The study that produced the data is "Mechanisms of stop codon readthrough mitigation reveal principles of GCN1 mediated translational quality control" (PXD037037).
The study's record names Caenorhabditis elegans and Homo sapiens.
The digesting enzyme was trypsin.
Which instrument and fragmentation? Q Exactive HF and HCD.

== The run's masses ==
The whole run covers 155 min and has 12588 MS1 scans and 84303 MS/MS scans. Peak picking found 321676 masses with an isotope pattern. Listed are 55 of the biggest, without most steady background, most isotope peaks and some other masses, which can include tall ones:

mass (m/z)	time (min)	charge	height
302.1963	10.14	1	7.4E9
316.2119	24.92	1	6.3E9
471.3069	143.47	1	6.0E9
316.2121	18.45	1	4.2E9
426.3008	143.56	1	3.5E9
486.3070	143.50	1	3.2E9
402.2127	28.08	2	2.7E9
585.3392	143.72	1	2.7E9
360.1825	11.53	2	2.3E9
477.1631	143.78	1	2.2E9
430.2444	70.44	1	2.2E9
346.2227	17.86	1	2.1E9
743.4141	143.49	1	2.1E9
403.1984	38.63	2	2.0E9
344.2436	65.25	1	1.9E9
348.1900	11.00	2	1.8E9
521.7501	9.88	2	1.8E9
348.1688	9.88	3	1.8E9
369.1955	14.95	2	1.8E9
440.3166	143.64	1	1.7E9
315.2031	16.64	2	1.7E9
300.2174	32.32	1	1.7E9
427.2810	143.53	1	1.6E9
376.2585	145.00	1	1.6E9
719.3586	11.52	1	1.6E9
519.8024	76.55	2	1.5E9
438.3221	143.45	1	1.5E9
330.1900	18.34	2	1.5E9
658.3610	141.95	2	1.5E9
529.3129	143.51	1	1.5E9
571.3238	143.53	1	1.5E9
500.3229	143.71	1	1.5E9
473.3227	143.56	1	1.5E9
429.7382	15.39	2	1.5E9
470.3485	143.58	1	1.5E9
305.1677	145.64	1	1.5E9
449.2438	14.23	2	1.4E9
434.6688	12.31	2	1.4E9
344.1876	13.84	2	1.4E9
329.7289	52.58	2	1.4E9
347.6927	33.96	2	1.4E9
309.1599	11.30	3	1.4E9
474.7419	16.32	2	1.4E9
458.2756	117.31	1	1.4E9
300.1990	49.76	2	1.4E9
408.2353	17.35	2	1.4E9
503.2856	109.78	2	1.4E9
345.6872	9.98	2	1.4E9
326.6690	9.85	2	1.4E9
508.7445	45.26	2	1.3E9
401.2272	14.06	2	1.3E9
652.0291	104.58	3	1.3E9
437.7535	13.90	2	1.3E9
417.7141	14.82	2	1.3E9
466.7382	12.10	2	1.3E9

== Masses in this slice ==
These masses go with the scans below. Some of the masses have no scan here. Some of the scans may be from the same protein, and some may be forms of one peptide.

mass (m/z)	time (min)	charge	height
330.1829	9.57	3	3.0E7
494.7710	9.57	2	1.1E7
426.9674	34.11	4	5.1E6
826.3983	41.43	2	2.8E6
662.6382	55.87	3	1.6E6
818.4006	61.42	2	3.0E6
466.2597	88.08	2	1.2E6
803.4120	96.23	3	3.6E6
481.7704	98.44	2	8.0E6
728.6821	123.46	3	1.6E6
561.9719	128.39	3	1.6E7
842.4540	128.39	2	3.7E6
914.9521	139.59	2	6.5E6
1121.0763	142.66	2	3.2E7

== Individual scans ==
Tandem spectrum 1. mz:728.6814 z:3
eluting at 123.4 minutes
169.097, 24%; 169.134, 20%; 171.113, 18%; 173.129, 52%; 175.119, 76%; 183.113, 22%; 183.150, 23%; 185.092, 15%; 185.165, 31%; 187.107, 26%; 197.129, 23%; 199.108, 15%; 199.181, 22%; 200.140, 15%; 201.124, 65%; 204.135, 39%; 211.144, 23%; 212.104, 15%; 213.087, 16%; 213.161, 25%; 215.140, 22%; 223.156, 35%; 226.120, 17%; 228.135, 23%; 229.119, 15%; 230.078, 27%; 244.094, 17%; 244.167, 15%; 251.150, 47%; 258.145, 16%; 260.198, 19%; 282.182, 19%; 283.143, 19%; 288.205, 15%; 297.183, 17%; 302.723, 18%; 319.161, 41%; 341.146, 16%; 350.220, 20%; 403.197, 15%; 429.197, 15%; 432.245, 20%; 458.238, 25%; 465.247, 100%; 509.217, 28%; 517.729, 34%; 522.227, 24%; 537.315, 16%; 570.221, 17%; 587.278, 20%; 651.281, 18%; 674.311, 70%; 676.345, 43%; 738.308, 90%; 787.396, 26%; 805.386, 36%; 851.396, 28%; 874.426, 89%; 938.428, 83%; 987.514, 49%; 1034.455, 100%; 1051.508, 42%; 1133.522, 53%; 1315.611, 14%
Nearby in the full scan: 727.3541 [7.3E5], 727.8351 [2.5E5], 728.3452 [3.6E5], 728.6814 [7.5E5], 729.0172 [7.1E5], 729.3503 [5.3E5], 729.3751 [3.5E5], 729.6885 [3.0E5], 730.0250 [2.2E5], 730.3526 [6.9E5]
Putative peptide: HIVDPNENDVISISEAM[Oxidation]ER
Match confidence: high
From: VAB-10A protein (G5EEC3)
Labelled peaks:
  173.129 int(IS-CO)
  175.119 y1
  183.113 int(IS-H2O)
  185.092 int(DP-CO)
  185.165 int(IV-CO)
  201.124 int(IS)
  212.104 int(PN)
  213.087 int(DP)
  213.161 int(IV)
  223.156 a2
  230.078 int(ND)
  244.094 int(NE)
  251.150 b2
  341.146 int(PNE)
  350.220 b3
  403.197 b7++
  458.238 y4-CH4SO
  465.247 b4
  509.217 b9-NH3++
  517.729 b9++
  522.227 y4
  570.221 int(PNEND)
  587.278 y5-CH4SO
  651.281 y5
  674.311 y6-CH4SO
  676.345 b6
  738.308 y6
  787.396 y7-CH4SO
  805.386 b7
  851.396 y7
  874.426 y8-CH4SO
  938.428 y8
  987.514 y9-CH4SO
  1034.455 b9
  1051.508 y9
  1133.522 b10

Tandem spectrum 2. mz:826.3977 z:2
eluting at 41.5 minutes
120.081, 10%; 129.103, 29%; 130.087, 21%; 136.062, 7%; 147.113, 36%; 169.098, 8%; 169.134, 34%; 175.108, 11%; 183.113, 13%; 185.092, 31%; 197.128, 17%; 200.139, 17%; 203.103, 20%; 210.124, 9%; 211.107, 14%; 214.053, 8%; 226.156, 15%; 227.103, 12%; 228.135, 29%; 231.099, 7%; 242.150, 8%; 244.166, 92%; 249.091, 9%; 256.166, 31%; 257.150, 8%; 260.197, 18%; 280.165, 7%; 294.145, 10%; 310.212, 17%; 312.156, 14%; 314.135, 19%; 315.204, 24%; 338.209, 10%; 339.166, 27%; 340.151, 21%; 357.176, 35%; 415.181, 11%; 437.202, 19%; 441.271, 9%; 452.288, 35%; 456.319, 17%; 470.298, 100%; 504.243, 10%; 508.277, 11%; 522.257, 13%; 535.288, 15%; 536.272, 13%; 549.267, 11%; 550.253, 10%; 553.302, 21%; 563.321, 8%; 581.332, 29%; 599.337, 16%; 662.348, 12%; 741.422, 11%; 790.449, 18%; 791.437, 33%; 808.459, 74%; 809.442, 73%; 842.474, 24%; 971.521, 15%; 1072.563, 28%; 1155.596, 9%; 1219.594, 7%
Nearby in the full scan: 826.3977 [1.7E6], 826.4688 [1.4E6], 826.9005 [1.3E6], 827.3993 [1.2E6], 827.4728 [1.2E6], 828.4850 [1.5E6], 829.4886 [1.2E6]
Putative peptide: TTETM[Oxidation]TETGQQLAPK
Match confidence: high
From: VAB-10A protein (G5EEC3)
Labelled peaks:
  129.103 y1-H2O
  130.087 y1-NH3
  147.113 y1
  175.108 a2
  185.092 b2-H2O
  203.103 b2
  226.156 y2-H2O
  244.166 y2
  314.135 b3-H2O
  315.204 y3
  415.181 b4-H2O
  741.422 y7
  842.474 y8
  971.521 y9
  1072.563 y10
  1155.596 y11-CH4SO
  1219.594 y11

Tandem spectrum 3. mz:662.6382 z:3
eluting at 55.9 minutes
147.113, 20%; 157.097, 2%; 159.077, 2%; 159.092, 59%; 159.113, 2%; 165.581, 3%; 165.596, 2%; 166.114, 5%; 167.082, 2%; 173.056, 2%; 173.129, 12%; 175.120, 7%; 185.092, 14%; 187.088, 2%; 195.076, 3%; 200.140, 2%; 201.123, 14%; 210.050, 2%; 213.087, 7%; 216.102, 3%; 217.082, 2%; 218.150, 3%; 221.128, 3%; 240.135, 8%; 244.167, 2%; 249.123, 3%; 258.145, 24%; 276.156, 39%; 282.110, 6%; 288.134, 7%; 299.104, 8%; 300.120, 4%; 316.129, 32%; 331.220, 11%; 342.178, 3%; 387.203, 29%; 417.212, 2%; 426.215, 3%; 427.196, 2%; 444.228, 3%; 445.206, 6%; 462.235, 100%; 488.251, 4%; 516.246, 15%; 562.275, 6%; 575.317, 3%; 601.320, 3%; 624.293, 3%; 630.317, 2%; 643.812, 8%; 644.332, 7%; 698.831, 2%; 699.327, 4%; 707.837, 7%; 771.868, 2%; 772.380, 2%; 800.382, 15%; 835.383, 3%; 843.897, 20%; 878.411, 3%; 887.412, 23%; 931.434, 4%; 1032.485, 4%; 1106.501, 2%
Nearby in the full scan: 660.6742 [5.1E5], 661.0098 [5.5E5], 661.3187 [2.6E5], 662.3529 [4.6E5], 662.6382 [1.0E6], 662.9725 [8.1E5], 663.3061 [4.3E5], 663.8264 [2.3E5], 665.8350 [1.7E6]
Putative peptide: DPSSGQQYSYQEAVDRR
Match confidence: high
From: VAB-10A protein (G5EEC3)
Labelled peaks:
  166.114 y2++
  175.120 y1
  185.092 a2
  195.076 b2-H2O
  213.087 b2
  282.110 b3-H2O
  300.120 b3
  331.220 y2
  562.275 y9++
  624.293 y16+++
  643.812 y10++
  698.831 y11-H2O++
  699.327 y11-NH3++
  707.837 y11++
  771.868 y12++
  800.382 y13++
  835.383 y14-NH3++
  843.897 y14++
  878.411 y15-H2O++
  887.412 y15++

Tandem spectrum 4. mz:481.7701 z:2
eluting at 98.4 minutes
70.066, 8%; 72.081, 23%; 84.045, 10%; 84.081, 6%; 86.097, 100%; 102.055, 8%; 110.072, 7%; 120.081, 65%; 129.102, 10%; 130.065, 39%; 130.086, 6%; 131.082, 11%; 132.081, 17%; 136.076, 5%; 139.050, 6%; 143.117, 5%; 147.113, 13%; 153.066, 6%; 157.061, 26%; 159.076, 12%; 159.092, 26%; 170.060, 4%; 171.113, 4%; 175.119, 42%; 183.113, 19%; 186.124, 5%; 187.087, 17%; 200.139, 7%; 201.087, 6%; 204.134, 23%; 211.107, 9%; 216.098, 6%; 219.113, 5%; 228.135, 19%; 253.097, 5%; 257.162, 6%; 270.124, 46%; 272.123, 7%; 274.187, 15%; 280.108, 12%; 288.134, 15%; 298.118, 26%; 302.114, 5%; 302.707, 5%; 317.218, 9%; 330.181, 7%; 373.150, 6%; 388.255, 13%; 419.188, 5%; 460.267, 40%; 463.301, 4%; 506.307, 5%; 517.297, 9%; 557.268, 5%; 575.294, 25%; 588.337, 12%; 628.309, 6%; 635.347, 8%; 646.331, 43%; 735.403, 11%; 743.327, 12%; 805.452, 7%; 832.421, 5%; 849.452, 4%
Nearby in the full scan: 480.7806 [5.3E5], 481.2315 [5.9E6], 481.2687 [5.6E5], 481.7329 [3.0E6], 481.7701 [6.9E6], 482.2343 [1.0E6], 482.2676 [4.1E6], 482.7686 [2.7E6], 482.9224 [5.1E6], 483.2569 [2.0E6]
Putative peptide: LNFAEALGK
Match confidence: high
From: VAB-10A protein (G5EEC3)
Labelled peaks:
  84.045 immonium E-H2O
  84.081 immonium K-NH3
  86.097 immonium L/I
  102.055 immonium E
  120.081 immonium F
  129.102 y1-H2O
  130.086 y1-NH3
  143.117 int(LG-CO)
  147.113 y1
  171.113 int(LG)
  186.124 y2-H2O
  200.139 a2
  201.087 int(AE)
  204.134 y2
  211.107 b2-NH3
  219.113 int(FA)
  228.135 b2
  272.123 int(AEA)
  317.218 y3
  388.255 y4
  517.297 y5
  557.268 b5-H2O
  588.337 y6
  628.309 b6-H2O
  735.403 y7
  832.421 y8-NH3
  849.452 y8

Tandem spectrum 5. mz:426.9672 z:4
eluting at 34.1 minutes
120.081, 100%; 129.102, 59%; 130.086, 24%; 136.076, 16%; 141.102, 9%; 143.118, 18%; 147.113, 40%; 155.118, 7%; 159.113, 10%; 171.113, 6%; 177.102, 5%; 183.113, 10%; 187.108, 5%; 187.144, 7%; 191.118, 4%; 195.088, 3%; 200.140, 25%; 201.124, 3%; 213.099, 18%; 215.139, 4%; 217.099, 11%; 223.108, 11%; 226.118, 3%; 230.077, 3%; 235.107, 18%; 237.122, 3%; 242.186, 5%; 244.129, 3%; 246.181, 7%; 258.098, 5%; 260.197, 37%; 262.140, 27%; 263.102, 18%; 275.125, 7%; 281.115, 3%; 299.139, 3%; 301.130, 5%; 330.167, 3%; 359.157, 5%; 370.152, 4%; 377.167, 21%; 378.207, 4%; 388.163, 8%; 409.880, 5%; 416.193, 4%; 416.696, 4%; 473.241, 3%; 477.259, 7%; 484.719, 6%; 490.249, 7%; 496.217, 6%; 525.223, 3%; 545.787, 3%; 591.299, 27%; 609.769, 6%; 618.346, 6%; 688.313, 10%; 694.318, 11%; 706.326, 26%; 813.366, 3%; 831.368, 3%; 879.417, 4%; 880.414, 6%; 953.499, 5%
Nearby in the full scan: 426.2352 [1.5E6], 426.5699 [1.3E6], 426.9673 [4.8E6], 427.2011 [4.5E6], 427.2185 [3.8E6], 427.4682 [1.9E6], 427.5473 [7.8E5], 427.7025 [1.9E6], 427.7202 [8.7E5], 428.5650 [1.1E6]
Putative peptide: NLSYHHPTHGSVDLK
Match confidence: high
From: VAB-10A protein (G5EEC3)
Labelled peaks:
  129.102 y1-H2O
  130.086 y1-NH3
  136.076 immonium Y
  147.113 y1
  200.140 a2
  226.118 int(GSV-H2O)
  242.186 y2-H2O
  244.129 int(GSV)
  260.197 y2
  359.157 int(GSVD)
  370.152 int(SYH-H2O)
  378.207 y7++
  388.163 int(SYH)
  409.880 y11+++
  477.259 y9++
  525.223 int(SYHH)
  545.787 y10++
  618.346 y6
  953.499 y9

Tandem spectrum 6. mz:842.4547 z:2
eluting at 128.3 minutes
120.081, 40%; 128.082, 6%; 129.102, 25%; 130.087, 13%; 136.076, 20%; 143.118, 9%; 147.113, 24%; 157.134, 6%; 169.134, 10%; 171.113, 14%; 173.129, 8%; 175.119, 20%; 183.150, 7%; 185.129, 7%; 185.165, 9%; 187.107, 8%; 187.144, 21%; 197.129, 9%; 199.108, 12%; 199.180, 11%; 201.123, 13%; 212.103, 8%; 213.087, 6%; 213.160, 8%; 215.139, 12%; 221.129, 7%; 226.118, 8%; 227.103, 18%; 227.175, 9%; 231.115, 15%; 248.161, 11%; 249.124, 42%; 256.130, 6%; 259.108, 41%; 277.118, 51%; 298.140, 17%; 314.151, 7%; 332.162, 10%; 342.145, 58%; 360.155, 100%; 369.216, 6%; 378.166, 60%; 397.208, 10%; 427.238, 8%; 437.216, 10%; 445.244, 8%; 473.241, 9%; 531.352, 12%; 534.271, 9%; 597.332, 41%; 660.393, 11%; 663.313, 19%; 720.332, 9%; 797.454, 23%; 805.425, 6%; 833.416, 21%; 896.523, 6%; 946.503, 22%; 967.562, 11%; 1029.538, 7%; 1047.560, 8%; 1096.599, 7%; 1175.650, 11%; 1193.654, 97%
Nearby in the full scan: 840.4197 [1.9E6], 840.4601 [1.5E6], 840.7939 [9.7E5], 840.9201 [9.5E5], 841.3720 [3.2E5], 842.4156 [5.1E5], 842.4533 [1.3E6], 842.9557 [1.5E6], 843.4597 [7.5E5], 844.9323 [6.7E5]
Putative peptide: EFTIPEAVHEGLLTK
Match confidence: high
From: VAB-10A protein (G5EEC3)
Labelled peaks:
  120.081 immonium F
  129.102 y1-H2O
  130.087 y1-NH3
  143.118 int(AV-CO)
  147.113 y1
  171.113 int(AV)
  187.144 int(TI-CO)
  197.129 int(TI-H2O)
  199.108 int(PE-CO)
  199.180 int(LL-CO)
  215.139 int(TI)
  227.103 int(PE)
  227.175 int(LL)
  248.161 y2
  249.124 a2
  259.108 b2-H2O
  277.118 b2
  298.140 int(PEA)
  360.155 b3-H2O
  378.166 b3
  397.208 int(PEAV)
  437.216 int(EAVH)
  473.241 b4-H2O
  531.352 y5
  534.271 int(PEAVH)
  597.332 y11++
  660.393 y6
  663.313 int(PEAVHE)
  797.454 y7
  896.523 y8
  967.562 y9
  1096.599 y10
  1175.650 y11-H2O
  1193.654 y11

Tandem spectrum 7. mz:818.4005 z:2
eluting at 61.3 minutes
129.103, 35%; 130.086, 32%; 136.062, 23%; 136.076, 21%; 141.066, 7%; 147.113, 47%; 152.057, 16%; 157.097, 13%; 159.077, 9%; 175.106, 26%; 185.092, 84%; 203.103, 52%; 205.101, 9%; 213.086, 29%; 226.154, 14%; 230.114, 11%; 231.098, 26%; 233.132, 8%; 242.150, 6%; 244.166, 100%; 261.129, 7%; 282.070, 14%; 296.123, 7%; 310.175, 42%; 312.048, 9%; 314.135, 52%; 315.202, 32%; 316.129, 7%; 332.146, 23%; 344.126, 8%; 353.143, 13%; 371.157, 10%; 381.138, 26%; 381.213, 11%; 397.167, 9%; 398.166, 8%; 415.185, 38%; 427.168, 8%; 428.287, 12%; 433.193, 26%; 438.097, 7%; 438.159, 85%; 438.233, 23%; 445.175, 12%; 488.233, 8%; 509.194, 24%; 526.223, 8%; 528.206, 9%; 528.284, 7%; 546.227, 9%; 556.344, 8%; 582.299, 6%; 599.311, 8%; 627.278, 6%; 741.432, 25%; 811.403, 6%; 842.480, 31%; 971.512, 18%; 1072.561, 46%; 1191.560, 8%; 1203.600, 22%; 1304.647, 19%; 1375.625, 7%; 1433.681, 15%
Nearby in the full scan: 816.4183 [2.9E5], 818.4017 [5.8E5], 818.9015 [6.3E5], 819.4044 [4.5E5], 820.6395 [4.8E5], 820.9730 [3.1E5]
Compared with scan 2, this peptide measures about 15.99 Da lighter. The peaks in common include that scan's b2, y1, y2, y3, y7, y8, y9 and y10. Moved by the same mass: that scan's y11 to 1203.600.
Putative peptide: TTETMTETGQQLAPK
Match confidence: high
From: VAB-10A protein (G5EEC3)
Labelled peaks:
  129.103 y1-H2O
  130.086 y1-NH3
  141.066 int(TG-H2O)
  147.113 y1
  159.077 int(TG)
  175.106 a2
  185.092 b2-H2O
  203.103 b2
  213.086 int(TE-H2O)
  226.154 y2-H2O
  231.098 int(TE)
  242.150 int(QL)
  244.166 y2
  314.135 b3-H2O
  315.202 y3
  332.146 b3
  415.185 b4-H2O
  428.287 y4
  433.193 b4
  546.227 b5-H2O
  556.344 y5
  741.432 y7
  842.480 y8
  971.512 y9
  1072.561 y10
  1203.600 y11
  1304.647 y12
  1433.681 y13

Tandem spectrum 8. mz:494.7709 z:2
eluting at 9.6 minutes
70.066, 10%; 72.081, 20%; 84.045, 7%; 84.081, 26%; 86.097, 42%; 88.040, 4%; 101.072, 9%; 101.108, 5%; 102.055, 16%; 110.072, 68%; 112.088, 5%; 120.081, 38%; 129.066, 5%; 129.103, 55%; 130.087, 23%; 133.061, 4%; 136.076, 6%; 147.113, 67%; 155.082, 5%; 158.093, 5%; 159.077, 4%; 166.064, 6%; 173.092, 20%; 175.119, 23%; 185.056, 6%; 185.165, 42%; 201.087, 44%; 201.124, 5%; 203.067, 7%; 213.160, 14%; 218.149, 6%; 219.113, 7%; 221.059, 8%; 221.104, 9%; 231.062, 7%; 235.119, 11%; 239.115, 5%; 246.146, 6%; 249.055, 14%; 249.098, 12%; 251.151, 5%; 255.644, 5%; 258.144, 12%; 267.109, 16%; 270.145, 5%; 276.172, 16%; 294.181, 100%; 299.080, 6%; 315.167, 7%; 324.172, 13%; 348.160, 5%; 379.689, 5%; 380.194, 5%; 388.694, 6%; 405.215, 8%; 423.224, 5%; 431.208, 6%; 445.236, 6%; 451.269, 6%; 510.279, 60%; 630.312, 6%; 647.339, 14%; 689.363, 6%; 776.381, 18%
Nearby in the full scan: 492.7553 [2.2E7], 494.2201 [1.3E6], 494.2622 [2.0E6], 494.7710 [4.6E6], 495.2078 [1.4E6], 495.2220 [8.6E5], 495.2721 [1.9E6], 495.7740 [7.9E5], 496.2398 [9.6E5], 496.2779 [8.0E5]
Putative peptide: VIEHPHTR
Match confidence: high
From: VAB-10A protein (G5EEC3)
Labelled peaks:
  70.066 immonium P
  72.081 immonium V
  84.045 immonium E-H2O
  86.097 immonium L/I
  102.055 immonium E
  110.072 immonium H
  112.088 immonium R-NH3
  158.093 y1-NH3
  175.119 y1
  185.165 a2
  213.160 b2
  255.644 y4++
  315.167 y5-H2O++
  324.172 y5++
  379.689 y6-H2O++
  380.194 int(IEH)
  388.694 y6++
  445.236 y7++
  510.279 y4
  630.312 y5-NH3
  647.339 y5
  776.381 y6

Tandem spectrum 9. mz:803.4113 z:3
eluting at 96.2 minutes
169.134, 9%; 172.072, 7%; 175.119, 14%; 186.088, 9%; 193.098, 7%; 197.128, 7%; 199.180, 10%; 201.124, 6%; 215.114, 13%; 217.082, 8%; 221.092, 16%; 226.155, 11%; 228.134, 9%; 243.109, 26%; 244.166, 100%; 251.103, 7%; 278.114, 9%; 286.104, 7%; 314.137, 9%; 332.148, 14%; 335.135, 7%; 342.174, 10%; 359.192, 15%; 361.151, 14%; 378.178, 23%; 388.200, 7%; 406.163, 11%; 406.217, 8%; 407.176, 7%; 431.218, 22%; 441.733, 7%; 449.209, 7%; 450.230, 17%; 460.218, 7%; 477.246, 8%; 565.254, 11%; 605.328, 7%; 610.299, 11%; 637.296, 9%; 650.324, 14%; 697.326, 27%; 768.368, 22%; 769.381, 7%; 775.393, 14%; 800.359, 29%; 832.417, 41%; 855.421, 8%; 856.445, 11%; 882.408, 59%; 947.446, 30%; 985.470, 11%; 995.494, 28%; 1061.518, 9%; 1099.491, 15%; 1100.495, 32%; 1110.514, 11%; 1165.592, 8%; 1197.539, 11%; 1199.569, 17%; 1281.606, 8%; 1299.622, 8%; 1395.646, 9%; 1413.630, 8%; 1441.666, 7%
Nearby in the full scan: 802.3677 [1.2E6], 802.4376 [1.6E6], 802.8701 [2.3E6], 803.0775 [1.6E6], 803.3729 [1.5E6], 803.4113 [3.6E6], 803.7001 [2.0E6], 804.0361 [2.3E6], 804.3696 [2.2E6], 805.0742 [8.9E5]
Putative peptide: GHHVPVTTALNDGLINASTGNYR selected as M+1
Match confidence: fairly high
From: VAB-10A protein (G5EEC3)
Labelled peaks:
  175.119 y1
  314.137 b3-H2O
  332.148 b3
  335.135 int(GNY)
  406.217 b8-H2O++
  431.218 b4
  441.733 b9-H2O++
  610.299 y5
  650.324 b13++
  697.326 y6
  768.368 y7
  882.408 y8
  995.494 y9
  1165.592 y11
  1299.622 b13

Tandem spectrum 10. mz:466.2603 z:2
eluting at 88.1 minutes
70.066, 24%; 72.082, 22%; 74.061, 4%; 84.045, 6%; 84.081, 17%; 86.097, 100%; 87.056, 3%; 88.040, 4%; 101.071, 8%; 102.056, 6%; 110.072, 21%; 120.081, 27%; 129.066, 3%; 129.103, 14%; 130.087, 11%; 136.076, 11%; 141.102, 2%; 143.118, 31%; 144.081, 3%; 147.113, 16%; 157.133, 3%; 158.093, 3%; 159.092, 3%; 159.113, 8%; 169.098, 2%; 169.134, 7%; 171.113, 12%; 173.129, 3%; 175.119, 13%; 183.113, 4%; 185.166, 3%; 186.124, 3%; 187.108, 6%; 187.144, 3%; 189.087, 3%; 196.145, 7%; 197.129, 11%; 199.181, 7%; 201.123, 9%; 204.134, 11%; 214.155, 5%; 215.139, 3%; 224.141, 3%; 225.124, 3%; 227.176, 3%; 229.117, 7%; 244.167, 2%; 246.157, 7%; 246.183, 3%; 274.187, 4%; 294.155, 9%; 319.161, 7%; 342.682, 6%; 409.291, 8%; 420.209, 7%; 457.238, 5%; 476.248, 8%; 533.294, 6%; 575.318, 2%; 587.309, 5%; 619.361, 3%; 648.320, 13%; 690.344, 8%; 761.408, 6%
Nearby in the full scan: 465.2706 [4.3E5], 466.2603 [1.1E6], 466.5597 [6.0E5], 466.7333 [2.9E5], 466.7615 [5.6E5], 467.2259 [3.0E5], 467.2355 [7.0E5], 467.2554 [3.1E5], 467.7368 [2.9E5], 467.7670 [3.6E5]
Putative peptide: GLIDLTN[Deamidated]GK
Match confidence: fairly high
From: VAB-10A protein (G5EEC3)
Labelled peaks:
  74.061 immonium T
  84.081 immonium K-NH3
  86.097 immonium L/I
  88.040 immonium D
  129.103 y1-H2O
  130.087 y1-NH3
  143.118 a2
  147.113 y1
  171.113 b2
  186.124 y2-H2O
  187.108 y2-NH3
  204.134 y2
  319.161 y3
  420.209 y4
  533.294 y5
  648.320 y6
  761.408 y7

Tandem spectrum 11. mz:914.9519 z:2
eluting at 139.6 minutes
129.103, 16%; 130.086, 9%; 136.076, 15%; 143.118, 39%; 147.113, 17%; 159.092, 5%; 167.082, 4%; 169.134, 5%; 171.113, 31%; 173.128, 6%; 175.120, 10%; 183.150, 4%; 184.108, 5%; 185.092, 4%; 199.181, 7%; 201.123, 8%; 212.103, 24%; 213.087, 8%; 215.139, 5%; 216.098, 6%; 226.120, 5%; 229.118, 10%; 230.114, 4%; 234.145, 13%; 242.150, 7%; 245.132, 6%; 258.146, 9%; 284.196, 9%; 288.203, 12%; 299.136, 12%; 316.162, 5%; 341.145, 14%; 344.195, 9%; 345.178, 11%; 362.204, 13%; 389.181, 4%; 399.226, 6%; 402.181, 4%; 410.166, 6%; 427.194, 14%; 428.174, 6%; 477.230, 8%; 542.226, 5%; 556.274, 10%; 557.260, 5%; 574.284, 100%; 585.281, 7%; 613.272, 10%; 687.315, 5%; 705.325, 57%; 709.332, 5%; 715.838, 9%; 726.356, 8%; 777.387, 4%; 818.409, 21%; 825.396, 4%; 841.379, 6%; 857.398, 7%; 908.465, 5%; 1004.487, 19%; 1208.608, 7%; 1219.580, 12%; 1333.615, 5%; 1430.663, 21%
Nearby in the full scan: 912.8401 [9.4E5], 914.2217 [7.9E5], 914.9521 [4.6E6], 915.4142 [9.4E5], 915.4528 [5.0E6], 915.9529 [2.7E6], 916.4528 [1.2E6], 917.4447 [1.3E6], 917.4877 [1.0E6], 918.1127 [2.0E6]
Putative peptide: GLLDPNSQWIMPDQSK
Match confidence: high
From: VAB-10A protein (G5EEC3)
Labelled peaks:
  129.103 y1-H2O
  130.086 y1-NH3
  143.118 a2
  147.113 y1
  159.092 immonium W
  171.113 b2
  184.108 int(PN-CO)
  185.092 int(DP-CO)
  201.123 int(LD-CO)
  212.103 int(PN)
  213.087 int(DP)
  216.098 int(SQ)
  229.118 int(LD)
  234.145 y2
  245.132 int(IM)
  284.196 b3
  299.136 int(PNS)
  341.145 int(PDQ)
  344.195 y3-H2O
  345.178 y3-NH3
  362.204 y3
  399.226 b4
  402.181 int(SQW)
  427.194 int(PNSQ)
  477.230 y4
  556.274 y5-H2O
  557.260 y5-NH3
  574.284 y5
  613.272 int(PNSQW)
  687.315 y6-H2O
  705.325 y6
  715.838 y12++
  726.356 int(PNSQWI)
  818.409 y7
  1004.487 y8
  1219.580 y10
  1333.615 y11
  1430.663 y12

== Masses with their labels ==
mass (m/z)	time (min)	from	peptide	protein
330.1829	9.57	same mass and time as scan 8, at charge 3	VIEHPHTR	VAB-10A protein (G5EEC3)
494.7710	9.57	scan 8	VIEHPHTR	VAB-10A protein (G5EEC3)
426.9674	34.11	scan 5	NLSYHHPTHGSVDLK	VAB-10A protein (G5EEC3)
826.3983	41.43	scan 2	TTETM[Oxidation]TETGQQLAPK	VAB-10A protein (G5EEC3)
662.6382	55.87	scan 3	DPSSGQQYSYQEAVDRR	VAB-10A protein (G5EEC3)
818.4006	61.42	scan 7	TTETMTETGQQLAPK	VAB-10A protein (G5EEC3)
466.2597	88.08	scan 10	GLIDLTN[Deamidated]GK	VAB-10A protein (G5EEC3)
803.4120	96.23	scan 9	GHHVPVTTALNDGLINASTGNYR selected as M+1	VAB-10A protein (G5EEC3)
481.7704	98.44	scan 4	LNFAEALGK	VAB-10A protein (G5EEC3)
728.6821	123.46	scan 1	HIVDPNENDVISISEAM[Oxidation]ER	VAB-10A protein (G5EEC3)
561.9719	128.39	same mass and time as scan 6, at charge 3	EFTIPEAVHEGLLTK	VAB-10A protein (G5EEC3)
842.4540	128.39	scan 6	EFTIPEAVHEGLLTK	VAB-10A protein (G5EEC3)
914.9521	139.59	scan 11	GLLDPNSQWIMPDQSK	VAB-10A protein (G5EEC3)
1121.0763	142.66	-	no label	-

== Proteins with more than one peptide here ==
- Scans 1, 2, 3, 4, 5, 6, 7, 8, 9, 10 and 11: 10 peptides of VAB-10A protein (G5EEC3). These scans cover residues 1863-1881, 1898-1912, 2111-2126, 2136-2150, 2210-2218, 2599-2615, 2829-2843, 2923-2945, 3037-3045 and 3287-3294 of its 3436 residues.